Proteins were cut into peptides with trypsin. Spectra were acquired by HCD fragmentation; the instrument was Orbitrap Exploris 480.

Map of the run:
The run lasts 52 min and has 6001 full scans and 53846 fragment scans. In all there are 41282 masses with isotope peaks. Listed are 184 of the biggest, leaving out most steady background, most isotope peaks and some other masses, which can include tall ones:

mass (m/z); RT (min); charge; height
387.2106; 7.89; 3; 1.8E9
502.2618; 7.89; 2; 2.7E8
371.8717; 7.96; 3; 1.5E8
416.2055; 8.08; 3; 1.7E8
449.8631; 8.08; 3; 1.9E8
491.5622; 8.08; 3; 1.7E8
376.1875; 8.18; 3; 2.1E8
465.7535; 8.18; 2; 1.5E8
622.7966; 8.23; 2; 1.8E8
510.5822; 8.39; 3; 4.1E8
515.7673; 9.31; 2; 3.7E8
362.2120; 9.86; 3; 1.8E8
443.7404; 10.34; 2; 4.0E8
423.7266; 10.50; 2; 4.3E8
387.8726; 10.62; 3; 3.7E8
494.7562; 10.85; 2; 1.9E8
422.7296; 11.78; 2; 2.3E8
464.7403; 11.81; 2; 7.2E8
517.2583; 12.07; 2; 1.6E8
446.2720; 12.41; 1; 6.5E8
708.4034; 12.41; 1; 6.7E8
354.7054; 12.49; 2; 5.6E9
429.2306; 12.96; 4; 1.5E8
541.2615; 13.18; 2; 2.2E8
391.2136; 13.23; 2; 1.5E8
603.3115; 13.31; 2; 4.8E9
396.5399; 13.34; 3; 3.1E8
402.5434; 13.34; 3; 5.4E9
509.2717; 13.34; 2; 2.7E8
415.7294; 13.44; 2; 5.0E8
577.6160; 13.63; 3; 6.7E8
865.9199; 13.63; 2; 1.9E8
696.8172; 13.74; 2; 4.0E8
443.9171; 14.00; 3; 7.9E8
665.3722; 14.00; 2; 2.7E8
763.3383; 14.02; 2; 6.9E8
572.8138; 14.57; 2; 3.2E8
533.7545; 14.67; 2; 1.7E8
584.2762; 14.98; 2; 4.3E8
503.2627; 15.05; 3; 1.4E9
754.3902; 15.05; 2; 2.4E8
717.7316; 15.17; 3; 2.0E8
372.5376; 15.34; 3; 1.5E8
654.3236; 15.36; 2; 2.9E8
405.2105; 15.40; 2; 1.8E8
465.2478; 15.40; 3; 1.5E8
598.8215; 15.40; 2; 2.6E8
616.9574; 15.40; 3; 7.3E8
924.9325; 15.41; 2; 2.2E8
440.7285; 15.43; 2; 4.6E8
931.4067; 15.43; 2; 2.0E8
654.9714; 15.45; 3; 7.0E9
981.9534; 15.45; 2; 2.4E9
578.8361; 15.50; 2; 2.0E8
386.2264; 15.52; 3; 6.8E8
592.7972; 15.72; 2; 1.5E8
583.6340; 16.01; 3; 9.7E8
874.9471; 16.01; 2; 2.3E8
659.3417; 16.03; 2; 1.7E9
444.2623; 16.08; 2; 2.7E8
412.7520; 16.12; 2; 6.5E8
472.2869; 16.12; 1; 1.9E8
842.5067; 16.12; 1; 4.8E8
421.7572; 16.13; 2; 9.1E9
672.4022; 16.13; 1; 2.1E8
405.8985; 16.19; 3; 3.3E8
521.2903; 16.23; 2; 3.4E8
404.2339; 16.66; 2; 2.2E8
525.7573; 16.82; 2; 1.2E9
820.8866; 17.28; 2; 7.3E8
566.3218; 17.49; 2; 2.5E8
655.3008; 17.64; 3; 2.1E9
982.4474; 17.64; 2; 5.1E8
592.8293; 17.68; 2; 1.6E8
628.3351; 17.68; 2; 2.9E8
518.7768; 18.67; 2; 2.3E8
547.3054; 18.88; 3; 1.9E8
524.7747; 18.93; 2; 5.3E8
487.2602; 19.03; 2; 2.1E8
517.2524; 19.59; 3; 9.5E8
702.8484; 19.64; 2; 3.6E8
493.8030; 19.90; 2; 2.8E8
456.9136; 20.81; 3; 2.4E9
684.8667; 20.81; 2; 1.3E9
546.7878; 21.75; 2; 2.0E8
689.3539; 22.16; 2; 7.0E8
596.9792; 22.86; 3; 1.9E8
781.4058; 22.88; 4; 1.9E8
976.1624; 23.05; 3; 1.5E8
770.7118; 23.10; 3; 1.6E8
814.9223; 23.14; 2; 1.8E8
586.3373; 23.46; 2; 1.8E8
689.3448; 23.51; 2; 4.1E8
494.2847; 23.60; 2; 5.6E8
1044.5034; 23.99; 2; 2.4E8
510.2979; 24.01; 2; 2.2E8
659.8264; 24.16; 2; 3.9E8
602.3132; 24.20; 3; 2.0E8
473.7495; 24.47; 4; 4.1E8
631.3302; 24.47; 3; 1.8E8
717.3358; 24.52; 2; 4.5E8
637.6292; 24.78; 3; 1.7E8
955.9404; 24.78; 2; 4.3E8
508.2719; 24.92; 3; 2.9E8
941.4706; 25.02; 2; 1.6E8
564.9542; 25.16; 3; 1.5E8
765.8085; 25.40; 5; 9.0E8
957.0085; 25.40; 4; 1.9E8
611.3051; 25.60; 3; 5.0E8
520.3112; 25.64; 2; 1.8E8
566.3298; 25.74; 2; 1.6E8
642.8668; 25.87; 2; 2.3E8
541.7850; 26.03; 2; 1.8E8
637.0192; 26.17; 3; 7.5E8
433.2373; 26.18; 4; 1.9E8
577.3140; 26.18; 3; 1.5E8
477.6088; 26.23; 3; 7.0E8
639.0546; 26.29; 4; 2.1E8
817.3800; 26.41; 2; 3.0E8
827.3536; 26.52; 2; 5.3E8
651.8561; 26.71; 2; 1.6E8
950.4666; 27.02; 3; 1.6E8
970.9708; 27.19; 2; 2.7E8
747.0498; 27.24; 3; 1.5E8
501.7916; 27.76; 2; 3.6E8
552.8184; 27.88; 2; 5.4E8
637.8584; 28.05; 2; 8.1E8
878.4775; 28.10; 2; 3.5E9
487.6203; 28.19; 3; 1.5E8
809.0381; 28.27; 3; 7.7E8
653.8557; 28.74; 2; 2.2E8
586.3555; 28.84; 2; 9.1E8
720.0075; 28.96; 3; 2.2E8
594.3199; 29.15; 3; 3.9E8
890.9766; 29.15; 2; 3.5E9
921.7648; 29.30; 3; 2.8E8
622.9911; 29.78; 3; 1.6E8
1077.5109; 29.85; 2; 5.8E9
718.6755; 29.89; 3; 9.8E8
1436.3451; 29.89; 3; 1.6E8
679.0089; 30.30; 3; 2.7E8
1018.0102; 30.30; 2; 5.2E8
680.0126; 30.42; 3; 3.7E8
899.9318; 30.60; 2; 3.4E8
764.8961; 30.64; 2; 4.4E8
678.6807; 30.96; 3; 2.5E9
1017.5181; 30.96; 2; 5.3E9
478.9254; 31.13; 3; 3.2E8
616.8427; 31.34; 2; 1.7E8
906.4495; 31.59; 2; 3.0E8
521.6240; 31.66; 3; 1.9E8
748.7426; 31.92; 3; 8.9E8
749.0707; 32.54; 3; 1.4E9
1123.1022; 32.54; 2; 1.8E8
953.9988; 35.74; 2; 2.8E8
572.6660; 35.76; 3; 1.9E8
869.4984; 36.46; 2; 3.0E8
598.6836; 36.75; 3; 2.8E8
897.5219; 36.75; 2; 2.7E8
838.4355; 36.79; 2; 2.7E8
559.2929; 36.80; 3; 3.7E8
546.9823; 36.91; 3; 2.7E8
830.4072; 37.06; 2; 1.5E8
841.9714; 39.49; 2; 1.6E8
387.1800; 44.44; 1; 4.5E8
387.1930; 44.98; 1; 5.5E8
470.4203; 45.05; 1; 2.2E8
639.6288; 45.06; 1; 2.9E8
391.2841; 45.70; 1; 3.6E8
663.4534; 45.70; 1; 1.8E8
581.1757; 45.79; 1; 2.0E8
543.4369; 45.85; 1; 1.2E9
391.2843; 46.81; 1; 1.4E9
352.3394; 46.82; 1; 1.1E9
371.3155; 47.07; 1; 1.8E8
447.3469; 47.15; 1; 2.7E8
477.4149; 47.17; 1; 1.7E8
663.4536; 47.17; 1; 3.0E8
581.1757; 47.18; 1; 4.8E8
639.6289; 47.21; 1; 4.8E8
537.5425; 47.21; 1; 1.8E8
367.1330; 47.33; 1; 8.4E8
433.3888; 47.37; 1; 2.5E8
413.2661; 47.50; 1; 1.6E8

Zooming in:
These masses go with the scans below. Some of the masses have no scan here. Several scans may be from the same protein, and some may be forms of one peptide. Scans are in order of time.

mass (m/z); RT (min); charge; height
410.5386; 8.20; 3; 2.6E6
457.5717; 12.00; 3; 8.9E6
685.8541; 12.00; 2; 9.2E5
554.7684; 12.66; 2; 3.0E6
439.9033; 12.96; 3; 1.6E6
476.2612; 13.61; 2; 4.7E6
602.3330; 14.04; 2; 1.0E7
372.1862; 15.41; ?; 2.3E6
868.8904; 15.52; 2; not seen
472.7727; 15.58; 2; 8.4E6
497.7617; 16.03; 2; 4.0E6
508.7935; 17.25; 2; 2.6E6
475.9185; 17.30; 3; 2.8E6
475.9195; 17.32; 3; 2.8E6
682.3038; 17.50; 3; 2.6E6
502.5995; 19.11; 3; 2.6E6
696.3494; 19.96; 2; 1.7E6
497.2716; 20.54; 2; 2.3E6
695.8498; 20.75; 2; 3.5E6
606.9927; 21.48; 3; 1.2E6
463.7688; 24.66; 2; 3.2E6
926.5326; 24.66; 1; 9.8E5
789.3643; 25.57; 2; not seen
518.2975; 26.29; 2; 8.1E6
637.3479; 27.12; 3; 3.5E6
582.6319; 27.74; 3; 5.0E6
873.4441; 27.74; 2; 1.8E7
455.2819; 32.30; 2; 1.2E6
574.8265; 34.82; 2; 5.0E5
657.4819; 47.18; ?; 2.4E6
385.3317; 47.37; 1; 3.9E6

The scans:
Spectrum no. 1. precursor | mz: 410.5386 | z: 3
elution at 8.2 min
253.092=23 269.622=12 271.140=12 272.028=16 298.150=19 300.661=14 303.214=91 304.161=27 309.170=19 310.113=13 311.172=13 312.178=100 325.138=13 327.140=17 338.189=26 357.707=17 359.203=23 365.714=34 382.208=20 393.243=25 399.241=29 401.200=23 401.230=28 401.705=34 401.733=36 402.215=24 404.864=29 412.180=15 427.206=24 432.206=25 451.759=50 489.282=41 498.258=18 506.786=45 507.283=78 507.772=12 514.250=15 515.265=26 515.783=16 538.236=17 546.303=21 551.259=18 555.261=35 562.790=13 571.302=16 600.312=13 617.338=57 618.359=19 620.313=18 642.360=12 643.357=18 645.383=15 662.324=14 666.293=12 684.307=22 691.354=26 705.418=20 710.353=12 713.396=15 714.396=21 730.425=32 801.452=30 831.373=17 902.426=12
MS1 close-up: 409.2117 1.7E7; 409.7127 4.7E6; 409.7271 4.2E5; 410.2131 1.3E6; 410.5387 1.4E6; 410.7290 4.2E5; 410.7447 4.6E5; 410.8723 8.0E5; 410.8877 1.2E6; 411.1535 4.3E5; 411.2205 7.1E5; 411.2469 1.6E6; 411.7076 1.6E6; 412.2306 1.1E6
Fragment annotation: 312.178 y2, 555.261 y4, 399.241 b4, 404.864 precursor-NH3^3, 427.206 y3, 684.307 y5, 546.303 b5, 382.208 b4-NH3, 551.259 y9^2, 538.236 y4-NH3, 831.373 y6, 311.172 b3-NH3, 269.622 y4-NH3^2, 902.426 y7, 271.140 int AQA, 666.293 y5-H2O
Call: KAQAFEQDHR [confident]

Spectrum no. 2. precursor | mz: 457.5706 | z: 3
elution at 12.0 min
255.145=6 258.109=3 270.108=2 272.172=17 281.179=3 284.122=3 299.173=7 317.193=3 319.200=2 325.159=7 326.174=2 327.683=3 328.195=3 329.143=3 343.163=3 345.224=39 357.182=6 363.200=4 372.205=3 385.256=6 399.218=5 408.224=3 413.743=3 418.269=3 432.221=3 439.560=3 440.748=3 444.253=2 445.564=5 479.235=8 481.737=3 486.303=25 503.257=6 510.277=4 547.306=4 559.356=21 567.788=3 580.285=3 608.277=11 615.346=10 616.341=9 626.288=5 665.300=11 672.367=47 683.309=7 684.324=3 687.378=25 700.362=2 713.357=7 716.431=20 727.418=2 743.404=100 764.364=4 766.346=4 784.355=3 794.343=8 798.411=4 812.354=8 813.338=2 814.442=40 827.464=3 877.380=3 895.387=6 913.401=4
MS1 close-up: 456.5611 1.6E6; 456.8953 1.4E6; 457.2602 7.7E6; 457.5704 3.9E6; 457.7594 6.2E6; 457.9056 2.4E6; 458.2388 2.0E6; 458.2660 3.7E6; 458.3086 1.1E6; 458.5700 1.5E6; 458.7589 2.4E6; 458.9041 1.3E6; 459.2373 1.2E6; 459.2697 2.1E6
Fragment annotation: 345.224 y3, 559.356 y5, 608.277 b6-H2O, 665.300 b7-H2O, 479.235 b5-H2O, 794.343 b8-H2O, 812.354 b8, 325.159 b3-H2O, 683.309 b7, 895.387 b9-H2O, 626.288 b6, 913.401 b9, 328.195 y3-NH3, 784.355 a8, 284.122 int PGE
Call: EGRPGEGETLVAR [probable]
Likely interfering peptide: VQALADAAR, 2+, precursor 457.76. Ions: 299.173 b3, 317.193 y3, 432.221 y4, 503.257 y5, 616.341 y6, 687.378 y7

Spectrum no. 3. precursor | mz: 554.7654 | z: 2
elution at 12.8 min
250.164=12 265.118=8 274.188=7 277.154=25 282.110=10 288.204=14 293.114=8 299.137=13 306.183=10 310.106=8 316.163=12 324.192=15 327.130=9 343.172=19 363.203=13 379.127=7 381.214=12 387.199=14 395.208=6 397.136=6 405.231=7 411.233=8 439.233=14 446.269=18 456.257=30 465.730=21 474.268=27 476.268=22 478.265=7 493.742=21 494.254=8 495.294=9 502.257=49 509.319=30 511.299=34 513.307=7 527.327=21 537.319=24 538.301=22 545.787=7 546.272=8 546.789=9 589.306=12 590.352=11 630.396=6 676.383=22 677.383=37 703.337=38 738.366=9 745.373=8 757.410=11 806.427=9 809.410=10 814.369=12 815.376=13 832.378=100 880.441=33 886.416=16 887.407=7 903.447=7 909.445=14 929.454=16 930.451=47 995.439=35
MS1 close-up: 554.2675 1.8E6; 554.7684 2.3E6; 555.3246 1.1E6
Fragment annotation: 832.378 y7, 703.337 y6, 995.439 y8, 456.257 y4-H2O, 474.268 y4, 277.154 b2, 288.204 y2, 815.376 y7-H2O M+1, 814.369 y7-H2O
Call: LYENDGELR [confident]

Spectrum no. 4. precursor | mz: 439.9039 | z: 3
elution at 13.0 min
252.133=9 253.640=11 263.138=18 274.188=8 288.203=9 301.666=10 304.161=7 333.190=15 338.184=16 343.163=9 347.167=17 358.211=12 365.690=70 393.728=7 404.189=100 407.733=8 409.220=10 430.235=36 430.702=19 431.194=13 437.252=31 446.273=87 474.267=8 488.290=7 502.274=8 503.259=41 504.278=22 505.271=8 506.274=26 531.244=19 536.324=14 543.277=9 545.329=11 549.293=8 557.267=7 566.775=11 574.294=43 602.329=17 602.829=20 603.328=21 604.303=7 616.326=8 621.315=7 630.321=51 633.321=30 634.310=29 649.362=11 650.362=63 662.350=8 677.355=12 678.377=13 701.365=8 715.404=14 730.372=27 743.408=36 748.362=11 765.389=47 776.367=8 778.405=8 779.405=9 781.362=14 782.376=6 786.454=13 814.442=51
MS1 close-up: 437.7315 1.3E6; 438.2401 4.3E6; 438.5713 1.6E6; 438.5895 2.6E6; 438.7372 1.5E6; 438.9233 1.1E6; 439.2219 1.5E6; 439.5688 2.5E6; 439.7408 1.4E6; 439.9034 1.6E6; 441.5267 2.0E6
Fragment annotation: -
Call: unknown

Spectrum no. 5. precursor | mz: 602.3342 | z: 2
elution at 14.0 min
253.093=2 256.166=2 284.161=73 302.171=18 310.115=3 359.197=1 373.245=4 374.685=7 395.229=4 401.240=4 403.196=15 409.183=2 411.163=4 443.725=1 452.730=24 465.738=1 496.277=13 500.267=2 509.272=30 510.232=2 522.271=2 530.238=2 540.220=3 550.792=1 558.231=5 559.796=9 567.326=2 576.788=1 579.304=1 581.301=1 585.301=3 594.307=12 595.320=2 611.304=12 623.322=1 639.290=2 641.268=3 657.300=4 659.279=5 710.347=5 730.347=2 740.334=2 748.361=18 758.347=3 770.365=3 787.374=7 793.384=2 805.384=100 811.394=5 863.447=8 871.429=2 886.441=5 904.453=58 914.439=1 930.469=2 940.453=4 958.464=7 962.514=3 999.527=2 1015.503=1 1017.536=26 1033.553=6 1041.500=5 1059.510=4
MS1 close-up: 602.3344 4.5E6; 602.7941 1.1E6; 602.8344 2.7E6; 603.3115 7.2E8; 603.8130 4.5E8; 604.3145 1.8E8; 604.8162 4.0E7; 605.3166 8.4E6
Fragment annotation: 863.447 y9, 1033.553 y11, 962.514 y10
Call: AVAVDSGVTSVAK [probable]
Likely interfering peptide: STLVGHDTFTK, 2+, precursor 603.31. Ions: 302.171 b3, 395.229 y3, 401.240 b4, 496.277 y4, 595.320 b6, 611.304 y5, 710.347 b7, 748.361 y6, 805.384 y7, 811.394 b8, 904.453 y8, 958.464 b9, 1017.536 y9, 1059.510 b10

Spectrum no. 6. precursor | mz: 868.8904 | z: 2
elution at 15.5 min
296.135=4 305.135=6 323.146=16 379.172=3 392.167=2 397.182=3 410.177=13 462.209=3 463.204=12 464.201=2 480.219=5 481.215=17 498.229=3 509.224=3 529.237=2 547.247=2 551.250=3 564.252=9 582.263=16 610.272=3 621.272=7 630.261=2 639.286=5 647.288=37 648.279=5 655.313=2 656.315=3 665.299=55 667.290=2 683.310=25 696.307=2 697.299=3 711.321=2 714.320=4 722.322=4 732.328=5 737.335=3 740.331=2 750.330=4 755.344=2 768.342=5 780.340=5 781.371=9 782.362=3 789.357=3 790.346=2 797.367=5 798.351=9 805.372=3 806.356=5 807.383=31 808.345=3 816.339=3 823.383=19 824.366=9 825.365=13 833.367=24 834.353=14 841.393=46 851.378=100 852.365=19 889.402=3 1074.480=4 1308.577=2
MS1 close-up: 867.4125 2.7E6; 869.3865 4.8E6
Fragment annotation: 1074.480 y11, 498.229 b5-H2O, 509.224 y10^2, 889.402 y8, 1308.577 y13, 529.237 y11-NH3^2
Call: ELGESFGGAGEETNSPR [probable]

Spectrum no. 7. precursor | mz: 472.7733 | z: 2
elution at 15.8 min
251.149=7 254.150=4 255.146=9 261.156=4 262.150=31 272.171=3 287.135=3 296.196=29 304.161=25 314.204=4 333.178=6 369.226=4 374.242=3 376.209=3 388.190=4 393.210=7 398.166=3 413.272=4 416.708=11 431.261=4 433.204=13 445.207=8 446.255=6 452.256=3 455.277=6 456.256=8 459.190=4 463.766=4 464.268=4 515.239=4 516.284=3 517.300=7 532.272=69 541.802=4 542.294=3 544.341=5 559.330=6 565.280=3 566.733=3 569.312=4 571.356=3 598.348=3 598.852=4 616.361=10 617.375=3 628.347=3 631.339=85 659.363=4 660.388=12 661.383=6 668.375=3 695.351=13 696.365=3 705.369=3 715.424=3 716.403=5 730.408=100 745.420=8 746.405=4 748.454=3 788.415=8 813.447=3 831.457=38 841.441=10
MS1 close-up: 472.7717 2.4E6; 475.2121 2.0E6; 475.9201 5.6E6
Fragment annotation: 730.408 y6, 631.339 y5, 532.272 y4, 831.457 y7, 296.196 b3-H2O, 304.161 y2, 433.204 y3, 463.766 precursor-H2O^2, 464.268 precursor-H2O^2 M+1, 314.204 b3, 413.272 b4, 287.135 y2-NH3, 813.447 y7-H2O
Call: LTVVVEER [confident]

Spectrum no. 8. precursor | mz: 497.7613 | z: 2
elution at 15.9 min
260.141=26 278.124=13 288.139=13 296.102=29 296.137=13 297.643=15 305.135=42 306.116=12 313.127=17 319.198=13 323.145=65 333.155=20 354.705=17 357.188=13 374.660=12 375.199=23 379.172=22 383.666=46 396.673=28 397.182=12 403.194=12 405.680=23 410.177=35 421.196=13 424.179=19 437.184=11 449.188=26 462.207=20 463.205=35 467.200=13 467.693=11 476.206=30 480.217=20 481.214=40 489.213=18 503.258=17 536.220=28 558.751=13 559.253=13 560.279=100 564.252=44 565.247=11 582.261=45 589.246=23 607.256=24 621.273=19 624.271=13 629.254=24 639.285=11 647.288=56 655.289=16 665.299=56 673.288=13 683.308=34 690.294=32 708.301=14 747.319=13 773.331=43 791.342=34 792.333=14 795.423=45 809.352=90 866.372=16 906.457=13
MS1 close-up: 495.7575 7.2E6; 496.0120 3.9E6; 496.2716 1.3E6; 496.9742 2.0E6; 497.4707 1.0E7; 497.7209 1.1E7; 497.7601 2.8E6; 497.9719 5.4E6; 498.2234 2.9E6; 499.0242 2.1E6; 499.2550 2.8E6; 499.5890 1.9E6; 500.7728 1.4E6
Fragment annotation: 795.423 y7, 462.207 b4, 906.457 y8-NH3, 319.198 y3
Call: AQDFTLTAK [probable]

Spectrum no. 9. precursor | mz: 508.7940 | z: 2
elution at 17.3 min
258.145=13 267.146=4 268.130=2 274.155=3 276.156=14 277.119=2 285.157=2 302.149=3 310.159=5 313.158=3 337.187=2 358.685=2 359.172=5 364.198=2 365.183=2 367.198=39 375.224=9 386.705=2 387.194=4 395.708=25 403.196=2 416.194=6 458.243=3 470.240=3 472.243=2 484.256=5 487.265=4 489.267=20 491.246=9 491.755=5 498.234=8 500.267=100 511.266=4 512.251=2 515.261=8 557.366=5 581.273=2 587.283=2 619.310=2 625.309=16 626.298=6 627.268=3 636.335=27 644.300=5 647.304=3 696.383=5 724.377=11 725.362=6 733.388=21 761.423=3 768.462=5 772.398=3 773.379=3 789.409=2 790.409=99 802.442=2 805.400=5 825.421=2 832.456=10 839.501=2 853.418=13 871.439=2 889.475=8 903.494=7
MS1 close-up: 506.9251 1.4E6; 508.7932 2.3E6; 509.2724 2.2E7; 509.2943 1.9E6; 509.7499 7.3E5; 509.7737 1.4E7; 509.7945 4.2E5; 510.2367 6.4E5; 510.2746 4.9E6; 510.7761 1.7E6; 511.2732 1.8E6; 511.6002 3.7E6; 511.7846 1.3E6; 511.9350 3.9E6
Fragment annotation: 832.456 y8, 903.494 y9, 768.462 y8-CH4SO, 557.366 y5, 761.423 y7, 839.501 y9-CH4SO
Call: IAAGM[Oxidation]PLSIK [probable]
Likely interfering peptide: QVGPFNVEK, 2+, precursor 509.27. Ions: 276.156 y2, 285.157 b3, 375.224 y3, 489.267 y4, 636.335 y5, 733.388 y6, 790.409 y7, 889.475 y8

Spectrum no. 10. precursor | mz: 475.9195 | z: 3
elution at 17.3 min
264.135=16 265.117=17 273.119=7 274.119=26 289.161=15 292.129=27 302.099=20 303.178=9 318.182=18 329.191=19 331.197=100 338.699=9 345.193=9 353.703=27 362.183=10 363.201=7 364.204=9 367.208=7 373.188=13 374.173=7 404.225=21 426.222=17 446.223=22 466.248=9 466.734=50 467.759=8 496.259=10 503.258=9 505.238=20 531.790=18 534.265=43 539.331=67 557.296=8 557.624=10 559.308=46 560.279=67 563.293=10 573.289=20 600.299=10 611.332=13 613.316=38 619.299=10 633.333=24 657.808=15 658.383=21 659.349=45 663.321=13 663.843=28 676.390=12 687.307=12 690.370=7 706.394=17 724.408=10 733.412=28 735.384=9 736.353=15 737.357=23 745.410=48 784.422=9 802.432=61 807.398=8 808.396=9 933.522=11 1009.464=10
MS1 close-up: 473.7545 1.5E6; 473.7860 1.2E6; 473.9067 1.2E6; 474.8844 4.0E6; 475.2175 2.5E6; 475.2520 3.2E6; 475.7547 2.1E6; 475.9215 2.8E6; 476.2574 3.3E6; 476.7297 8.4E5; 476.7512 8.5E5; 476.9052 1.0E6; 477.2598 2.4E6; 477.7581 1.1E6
Fragment annotation: 539.331 y5, 613.316 y11^2, 663.843 y12^2, 733.412 y7, 329.191 y3, 531.790 y10^2, 676.390 y6, 933.522 y9, 338.699 y6^2, 367.208 y7^2
Call: VTYESIGHPLPGR [confident]
Likely interfering peptide: FGSVLDPSK, 2+, precursor 475.25. Ions: 292.129 b3, 331.197 y3, 446.223 y4, 559.308 y5, 745.410 y7, 802.432 y8

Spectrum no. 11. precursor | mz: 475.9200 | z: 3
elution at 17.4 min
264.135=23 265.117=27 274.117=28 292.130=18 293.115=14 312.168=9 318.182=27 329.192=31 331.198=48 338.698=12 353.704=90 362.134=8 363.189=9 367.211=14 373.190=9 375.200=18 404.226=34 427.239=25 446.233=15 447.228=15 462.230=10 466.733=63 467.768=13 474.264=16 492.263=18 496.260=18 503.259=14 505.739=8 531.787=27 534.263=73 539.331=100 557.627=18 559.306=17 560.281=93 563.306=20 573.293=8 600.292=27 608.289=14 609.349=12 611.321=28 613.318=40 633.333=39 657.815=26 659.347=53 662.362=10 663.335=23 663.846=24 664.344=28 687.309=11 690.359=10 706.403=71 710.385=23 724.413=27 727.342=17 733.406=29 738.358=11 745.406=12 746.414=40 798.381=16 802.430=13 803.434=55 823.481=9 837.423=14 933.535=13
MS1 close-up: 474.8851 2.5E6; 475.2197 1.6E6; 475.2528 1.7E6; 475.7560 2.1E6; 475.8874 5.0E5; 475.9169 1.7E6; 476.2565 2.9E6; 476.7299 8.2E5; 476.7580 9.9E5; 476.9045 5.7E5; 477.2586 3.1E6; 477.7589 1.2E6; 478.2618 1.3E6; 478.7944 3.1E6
The same precursor as scan 10 and at about the same time. Recurring here: that scan's y5, y6^2, y7, y7^2, y9, y10^2, y11^2 and y12^2.
Fragment annotation: 539.331 y5, 613.318 y11^2, 329.192 y3, 733.406 y7, 664.344 y12^2 M+1, 531.787 y10^2, 663.846 y12^2, 367.211 y7^2, 933.535 y9, 338.698 y6^2, 312.168 y3-NH3
Call: VTYESIGHPLPGR [confident]
Likely interfering peptide: FGSVLDPSK, 2+, precursor 475.25. Ions: 292.130 b3, 331.198 y3, 559.306 y5, 745.406 y7, 802.430 y8

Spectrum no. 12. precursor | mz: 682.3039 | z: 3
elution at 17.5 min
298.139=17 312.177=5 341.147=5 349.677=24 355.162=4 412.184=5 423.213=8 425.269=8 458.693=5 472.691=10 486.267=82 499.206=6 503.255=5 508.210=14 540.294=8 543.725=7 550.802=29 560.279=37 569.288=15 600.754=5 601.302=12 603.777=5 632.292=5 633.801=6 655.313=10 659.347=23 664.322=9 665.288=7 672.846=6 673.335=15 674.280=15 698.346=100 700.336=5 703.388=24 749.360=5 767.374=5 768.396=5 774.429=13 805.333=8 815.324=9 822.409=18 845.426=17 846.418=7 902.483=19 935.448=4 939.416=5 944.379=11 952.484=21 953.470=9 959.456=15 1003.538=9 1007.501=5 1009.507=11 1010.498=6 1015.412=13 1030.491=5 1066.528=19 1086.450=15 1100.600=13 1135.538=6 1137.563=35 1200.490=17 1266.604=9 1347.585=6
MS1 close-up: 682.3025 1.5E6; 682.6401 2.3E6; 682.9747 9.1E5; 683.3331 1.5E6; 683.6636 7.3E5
Fragment annotation: 698.346 y6, 486.267 y4, 349.677 y6^2, 1200.490 b11, 845.426 y7, 959.456 y8, 1086.450 b10, 674.280 b12^2, 508.210 b9^2, 1015.412 b9, 601.302 y5, 944.379 b8, 472.691 b8^2, 815.324 b7, 423.213 y7^2, 543.725 b10^2, 665.288 b12-H2O^2, 499.206 b9-H2O^2, 600.754 b11^2, 1030.491 y9
Call: TVSHM[Oxidation]QDEAANFPDPVDR [probable]

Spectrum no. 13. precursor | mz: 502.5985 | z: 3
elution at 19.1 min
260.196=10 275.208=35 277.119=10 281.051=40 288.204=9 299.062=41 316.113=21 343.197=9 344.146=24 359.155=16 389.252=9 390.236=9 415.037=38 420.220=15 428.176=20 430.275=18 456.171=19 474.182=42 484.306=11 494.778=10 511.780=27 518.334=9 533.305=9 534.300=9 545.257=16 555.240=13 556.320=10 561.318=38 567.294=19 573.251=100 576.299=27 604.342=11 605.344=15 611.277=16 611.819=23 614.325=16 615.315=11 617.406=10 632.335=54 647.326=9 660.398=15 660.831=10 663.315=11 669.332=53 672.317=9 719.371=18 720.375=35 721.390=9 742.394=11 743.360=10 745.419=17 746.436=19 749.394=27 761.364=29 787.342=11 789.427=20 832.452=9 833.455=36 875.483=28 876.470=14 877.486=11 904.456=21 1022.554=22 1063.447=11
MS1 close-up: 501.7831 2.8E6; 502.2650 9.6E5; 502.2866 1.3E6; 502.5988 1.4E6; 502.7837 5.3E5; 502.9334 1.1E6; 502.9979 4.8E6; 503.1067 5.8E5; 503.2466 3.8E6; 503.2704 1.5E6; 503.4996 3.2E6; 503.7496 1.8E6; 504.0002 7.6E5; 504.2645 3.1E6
Fragment annotation: 632.335 b6, 761.364 b7, 745.419 y6, 614.325 b6-H2O, 615.315 y5-NH3, 743.360 b7-H2O, 288.204 y2, 389.252 y3
Call: SKLTDSEIENTLR [probable]
Likely interfering peptide: AVLDALASSR, 2+, precursor 501.78. Ions: 420.220 y4, 533.305 y5, 604.342 y6, 719.371 y7, 832.452 y8

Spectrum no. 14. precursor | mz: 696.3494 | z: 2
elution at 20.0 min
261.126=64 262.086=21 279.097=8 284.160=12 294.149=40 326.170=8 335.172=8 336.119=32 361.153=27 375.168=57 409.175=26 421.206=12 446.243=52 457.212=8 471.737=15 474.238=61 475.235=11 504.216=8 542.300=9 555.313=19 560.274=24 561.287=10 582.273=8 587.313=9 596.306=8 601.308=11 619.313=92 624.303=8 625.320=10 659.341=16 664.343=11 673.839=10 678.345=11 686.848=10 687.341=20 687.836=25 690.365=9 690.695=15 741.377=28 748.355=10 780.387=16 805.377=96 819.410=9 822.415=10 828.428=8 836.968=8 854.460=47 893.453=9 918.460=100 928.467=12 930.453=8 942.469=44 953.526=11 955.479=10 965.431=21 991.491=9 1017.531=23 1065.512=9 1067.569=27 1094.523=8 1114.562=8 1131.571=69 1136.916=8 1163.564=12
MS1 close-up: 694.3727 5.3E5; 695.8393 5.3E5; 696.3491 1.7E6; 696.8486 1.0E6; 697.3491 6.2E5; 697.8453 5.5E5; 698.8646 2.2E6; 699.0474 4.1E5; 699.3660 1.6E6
Fragment annotation: 918.460 y8, 805.377 y7, 619.313 y5, 1131.571 y10, 261.126 b2, 474.238 b4, 375.168 b3, 446.243 a4, 854.460 y8-CH4SO, 294.149 y2, 741.377 y7-CH4SO, 1067.569 y10-CH4SO, 361.153 int M[Oxidation]NV, 409.175 y3, 687.836 precursor-NH3^2, 1017.531 y9, 262.086 int M[Oxidation]N, 687.341 precursor-H2O^2, 555.313 y5-CH4SO, 953.526 y9-CH4SO, 748.355 y6, 326.170 int PID, 457.212 b4-NH3
Call: IM[Oxidation]NVLGEPIDM[Oxidation]K [confident]

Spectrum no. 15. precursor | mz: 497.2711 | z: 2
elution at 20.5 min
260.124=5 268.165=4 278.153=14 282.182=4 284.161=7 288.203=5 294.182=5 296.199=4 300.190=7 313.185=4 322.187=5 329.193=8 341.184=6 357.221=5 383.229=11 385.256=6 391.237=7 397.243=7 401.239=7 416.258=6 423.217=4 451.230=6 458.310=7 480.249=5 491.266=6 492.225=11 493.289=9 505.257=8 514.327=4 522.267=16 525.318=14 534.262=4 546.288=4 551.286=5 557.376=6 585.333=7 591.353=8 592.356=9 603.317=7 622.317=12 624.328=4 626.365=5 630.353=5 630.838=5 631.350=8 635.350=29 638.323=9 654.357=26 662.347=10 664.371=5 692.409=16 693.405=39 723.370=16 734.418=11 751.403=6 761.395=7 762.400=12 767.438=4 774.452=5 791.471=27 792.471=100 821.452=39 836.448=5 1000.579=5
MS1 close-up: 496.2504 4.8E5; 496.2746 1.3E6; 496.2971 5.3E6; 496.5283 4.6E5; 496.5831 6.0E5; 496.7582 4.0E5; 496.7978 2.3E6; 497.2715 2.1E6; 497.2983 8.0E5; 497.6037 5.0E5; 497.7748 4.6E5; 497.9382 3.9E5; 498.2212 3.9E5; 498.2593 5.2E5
Fragment annotation: 821.452 y7, 635.350 y5, 522.267 y4, 734.418 y6, 451.230 y3, 341.184 b4-H2O, 260.124 b3
Call: TASVLAFER [confident]
Likely interfering peptide: TVVTVTIMK, 2+, precursor 496.30. Ions: 278.153 y2, 300.190 b3, 391.237 y3, 401.239 b4, 591.353 y5, 791.471 y7

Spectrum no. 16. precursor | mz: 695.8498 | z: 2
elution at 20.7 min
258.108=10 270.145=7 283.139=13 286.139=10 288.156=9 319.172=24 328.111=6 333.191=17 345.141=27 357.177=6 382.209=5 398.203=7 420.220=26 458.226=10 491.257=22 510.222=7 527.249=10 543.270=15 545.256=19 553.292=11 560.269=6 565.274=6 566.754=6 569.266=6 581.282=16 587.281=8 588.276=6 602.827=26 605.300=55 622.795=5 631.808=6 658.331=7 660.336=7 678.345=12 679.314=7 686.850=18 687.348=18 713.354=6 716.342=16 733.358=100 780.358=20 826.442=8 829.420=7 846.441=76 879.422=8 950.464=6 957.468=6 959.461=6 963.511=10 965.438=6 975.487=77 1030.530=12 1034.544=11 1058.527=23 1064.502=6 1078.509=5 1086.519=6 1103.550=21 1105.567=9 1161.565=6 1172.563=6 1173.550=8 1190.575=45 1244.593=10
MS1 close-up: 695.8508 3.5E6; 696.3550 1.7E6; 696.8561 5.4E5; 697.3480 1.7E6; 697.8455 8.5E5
Fragment annotation: 733.358 y7, 975.487 y9, 846.441 y8, 605.300 y6, 1190.575 y11, 345.141 int SQE, 420.220 y4, 319.172 y3, 491.257 y5, 1103.550 y10, 545.256 b5, 687.348 precursor-H2O^2 M+1, 686.850 precursor-H2O^2, 543.270 y10-H2O^2, 527.249 b5-H2O, 258.108 int QE, 458.226 int LSQE, 288.156 b3, 1173.550 y11-NH3, 398.203 b4-H2O, 270.145 b3-H2O, 829.420 y8-NH3, 1086.519 y10-NH3, 957.468 y9-H2O, 1172.563 y11-H2O, 588.276 y6-NH3
Call: SLSQEIQNATSGR [confident]
Likely interfering peptide: DLPNAVTVEEM[Oxidation]R, 2+, precursor 695.34. Ions: 780.358 y6, 879.422 y7, 950.464 y8, 1064.502 y9

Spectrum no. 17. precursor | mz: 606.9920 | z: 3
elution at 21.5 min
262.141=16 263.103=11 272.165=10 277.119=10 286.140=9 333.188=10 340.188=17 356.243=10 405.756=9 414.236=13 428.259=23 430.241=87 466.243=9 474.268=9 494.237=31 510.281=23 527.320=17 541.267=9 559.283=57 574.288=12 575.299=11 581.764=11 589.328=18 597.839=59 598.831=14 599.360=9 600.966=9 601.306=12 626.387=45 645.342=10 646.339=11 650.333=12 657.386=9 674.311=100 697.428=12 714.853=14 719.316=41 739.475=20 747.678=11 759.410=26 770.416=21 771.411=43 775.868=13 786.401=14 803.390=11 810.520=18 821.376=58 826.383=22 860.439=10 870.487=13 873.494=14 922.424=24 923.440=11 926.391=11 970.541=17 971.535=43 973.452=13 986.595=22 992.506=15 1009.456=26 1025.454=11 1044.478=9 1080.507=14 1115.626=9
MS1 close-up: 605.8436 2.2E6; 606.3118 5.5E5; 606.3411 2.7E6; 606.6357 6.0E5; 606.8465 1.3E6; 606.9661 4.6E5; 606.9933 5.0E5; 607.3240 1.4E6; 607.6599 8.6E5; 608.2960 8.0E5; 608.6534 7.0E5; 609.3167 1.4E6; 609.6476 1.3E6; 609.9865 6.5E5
Fragment annotation: 674.311 y6, 430.241 y4, 821.376 y7, 559.283 y5, 626.387 b6, 1009.456 y9, 922.424 y8, 770.416 b15-H2O^2, 739.475 b7, 810.520 b8, 527.320 b5, 1080.507 y10, 414.236 int VKGE, 601.306 precursor-NH3^3, 263.103 int FD, 333.188 y3, 286.140 int GEV, 405.756 b8^2, 541.267 y5-H2O
Call: LVKGEVIASTFDEPASR [confident]

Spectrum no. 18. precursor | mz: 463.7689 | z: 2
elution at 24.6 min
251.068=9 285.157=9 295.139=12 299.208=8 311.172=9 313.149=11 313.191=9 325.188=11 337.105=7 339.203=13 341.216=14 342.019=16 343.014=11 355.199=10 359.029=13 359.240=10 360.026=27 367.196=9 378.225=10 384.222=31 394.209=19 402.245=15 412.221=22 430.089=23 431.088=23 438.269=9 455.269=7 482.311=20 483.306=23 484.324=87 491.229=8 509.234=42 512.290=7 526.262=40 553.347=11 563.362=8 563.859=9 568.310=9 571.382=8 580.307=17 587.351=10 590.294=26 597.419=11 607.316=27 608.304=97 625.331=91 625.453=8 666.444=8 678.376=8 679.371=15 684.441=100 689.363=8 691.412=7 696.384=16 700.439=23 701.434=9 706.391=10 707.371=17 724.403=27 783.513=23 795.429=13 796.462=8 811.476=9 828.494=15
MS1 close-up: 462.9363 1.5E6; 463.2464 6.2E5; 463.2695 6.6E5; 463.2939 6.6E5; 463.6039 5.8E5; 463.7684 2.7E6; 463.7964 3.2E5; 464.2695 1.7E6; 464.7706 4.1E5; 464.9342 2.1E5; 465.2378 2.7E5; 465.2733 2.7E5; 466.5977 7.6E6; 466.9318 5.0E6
Fragment annotation: 608.304 b7-NH3, 625.331 b7, 509.234 b6-NH3, 526.262 b6, 384.222 a5, 724.403 b8, 607.316 b7-H2O, 412.221 b5, 394.209 b5-H2O, 707.371 b8-NH3, 795.429 b9, 295.139 b4-H2O, 313.149 b4, 706.391 b8-H2O, 355.199 int PSAV, 285.157 a4, 568.310 int PSAVNV
Call: GPSAVNVVAI [probable]

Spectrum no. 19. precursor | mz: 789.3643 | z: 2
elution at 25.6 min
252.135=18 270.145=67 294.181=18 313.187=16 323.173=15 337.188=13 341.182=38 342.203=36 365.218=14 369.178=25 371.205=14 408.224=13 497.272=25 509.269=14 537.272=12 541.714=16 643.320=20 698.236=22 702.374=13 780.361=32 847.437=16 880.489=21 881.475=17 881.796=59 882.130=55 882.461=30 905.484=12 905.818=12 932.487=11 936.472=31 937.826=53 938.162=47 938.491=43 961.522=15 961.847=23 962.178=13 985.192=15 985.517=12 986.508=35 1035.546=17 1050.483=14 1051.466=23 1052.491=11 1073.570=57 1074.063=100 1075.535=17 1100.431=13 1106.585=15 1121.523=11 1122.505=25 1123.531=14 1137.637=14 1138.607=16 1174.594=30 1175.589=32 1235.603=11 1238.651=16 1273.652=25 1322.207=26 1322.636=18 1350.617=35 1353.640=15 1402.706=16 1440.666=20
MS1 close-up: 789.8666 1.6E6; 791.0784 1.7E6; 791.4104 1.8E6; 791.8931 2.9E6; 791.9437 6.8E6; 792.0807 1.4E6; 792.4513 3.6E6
Fragment annotation: 780.361 precursor-H2O^2, 698.236 b6, 880.489 y8, 1440.666 y13, 294.181 y2, 541.714 b10-H2O^2, 1353.640 y12, 365.218 y3, 1100.431 b10
Call: HSDDNEPFSALAFK [probable]
Likely interfering peptide: VADGQAVYAGLLDER, 2+, precursor 788.91. Ions: 702.374 y6, 936.472 y8, 1035.546 y9, 1106.585 y10

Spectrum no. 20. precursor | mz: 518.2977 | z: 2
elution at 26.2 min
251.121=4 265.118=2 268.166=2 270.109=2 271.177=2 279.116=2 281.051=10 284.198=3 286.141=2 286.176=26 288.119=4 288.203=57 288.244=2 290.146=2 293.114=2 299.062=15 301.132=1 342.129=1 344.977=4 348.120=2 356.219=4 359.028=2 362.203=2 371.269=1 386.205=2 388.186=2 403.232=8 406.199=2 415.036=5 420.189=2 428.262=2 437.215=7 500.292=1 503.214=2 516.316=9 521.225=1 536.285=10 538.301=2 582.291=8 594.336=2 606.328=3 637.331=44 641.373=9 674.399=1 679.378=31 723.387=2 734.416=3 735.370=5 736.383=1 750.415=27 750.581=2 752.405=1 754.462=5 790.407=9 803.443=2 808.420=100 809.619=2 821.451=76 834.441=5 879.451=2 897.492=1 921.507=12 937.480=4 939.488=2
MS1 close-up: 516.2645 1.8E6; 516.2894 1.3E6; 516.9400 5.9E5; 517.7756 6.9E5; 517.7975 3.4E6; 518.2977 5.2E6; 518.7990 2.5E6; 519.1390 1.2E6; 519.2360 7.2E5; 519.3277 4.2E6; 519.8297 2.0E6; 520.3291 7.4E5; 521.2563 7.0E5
Fragment annotation: 821.451 y7, 637.331 y5, 750.415 y6, 286.176 b3, 536.285 y4, 437.215 y3, 268.166 b3-H2O, 290.146 y2, 420.189 y3-NH3, 803.443 y7-H2O
Call: TLAITVFDR [probable]
Likely interfering peptide: LIEYLDLR, 2+, precursor 517.80. Ions: 288.203 y2, 356.219 b3, 403.232 y3, 516.316 y4, 679.378 y5, 808.420 y6, 921.507 y7

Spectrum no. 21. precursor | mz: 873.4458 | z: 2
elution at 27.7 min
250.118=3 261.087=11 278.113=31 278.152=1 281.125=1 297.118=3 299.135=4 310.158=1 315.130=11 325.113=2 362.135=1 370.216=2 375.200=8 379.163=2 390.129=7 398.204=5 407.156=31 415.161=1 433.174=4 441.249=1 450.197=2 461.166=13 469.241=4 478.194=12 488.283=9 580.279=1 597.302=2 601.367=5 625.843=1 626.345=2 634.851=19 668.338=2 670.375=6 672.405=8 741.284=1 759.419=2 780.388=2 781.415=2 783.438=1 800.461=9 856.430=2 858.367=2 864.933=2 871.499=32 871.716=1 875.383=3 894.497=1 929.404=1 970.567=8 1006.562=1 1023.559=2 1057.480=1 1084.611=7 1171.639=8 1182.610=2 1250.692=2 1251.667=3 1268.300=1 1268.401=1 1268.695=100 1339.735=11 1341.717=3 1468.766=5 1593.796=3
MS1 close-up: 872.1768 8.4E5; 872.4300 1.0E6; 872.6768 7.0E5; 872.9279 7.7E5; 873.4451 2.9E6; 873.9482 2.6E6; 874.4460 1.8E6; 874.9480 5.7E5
Fragment annotation: 1268.695 y12, 871.499 y8, 278.113 b2, 407.156 b3, 634.851 y12^2, 461.166 b4-NH3, 478.194 b4, 1339.735 y13, 261.087 b2-NH3, 315.130 int NEA, 800.461 y7, 488.283 y4, 970.567 y9, 375.200 y3, 1171.639 y11, 672.405 y6, 390.129 b3-NH3, 1084.611 y10, 670.375 y13^2, 1468.766 y14, 601.367 y5, 398.204 int PSNV, 469.241 int PSNVA, 299.135 int PSN, 297.118 int NEA-H2O, 1251.667 y12-NH3, 875.383 b8, 250.118 a2, 864.933 precursor-NH3^2, 858.367 b8-NH3, 379.163 a3, 597.302 int PSNVAQ, 1250.692 y12-H2O, 450.197 a4, 281.125 int PSN-H2O, 625.843 y12-H2O^2, 783.438 y7-NH3, 929.404 b9-NH3
Call: YNEAPSNVAQAIIEAR [confident]

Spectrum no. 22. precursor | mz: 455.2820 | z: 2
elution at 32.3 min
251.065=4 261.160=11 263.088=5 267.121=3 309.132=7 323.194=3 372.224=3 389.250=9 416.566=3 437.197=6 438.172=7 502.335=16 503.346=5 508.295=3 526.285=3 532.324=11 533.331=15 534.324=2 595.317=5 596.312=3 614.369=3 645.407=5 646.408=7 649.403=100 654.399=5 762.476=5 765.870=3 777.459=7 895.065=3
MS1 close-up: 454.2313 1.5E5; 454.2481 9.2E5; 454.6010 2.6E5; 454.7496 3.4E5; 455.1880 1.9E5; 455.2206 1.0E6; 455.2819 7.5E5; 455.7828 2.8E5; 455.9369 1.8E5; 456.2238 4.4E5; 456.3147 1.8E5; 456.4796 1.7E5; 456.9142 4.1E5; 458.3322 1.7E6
Fragment annotation: 649.403 y5, 502.335 y4, 261.160 b2, 389.250 y3, 372.224 y3-NH3
Call: FIFITLR [probable]

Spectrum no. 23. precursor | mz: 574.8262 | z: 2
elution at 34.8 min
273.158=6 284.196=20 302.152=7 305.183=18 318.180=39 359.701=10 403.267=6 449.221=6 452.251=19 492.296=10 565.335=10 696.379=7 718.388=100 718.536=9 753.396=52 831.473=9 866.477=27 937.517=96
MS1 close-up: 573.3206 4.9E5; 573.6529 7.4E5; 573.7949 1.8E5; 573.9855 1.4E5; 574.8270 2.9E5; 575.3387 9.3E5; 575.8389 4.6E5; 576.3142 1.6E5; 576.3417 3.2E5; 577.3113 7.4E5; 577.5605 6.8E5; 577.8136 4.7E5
Fragment annotation: 718.388 y6, 318.180 b3, 284.196 int GLI, 492.296 y4, 359.701 y6^2, 831.473 y7
Call: FGLIPEFIGR [likely]

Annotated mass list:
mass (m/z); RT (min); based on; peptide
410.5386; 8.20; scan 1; KAQAFEQDHR
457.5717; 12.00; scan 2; EGRPGEGETLVAR
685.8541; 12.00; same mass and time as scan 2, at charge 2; EGRPGEGETLVAR
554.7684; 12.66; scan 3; LYENDGELR
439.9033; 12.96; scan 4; unknown
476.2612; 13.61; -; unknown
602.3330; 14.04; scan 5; AVAVDSGVTSVAK
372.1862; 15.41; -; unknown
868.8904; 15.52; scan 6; ELGESFGGAGEETNSPR
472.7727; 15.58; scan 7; LTVVVEER
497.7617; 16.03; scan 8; AQDFTLTAK
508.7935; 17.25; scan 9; IAAGM[Oxidation]PLSIK
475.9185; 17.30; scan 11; VTYESIGHPLPGR
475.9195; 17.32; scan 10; VTYESIGHPLPGR
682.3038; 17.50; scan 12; TVSHM[Oxidation]QDEAANFPDPVDR
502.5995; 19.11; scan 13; SKLTDSEIENTLR
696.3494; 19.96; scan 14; IM[Oxidation]NVLGEPIDM[Oxidation]K
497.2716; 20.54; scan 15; TASVLAFER
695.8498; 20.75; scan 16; SLSQEIQNATSGR
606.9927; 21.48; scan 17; LVKGEVIASTFDEPASR
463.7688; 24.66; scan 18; GPSAVNVVAI
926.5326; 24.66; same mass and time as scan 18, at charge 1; GPSAVNVVAI
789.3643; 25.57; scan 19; HSDDNEPFSALAFK
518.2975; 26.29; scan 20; TLAITVFDR
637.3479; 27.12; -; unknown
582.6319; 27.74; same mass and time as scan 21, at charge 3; YNEAPSNVAQAIIEAR
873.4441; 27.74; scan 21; YNEAPSNVAQAIIEAR
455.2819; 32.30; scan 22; FIFITLR
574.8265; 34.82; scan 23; FGLIPEFIGR (uncertain)
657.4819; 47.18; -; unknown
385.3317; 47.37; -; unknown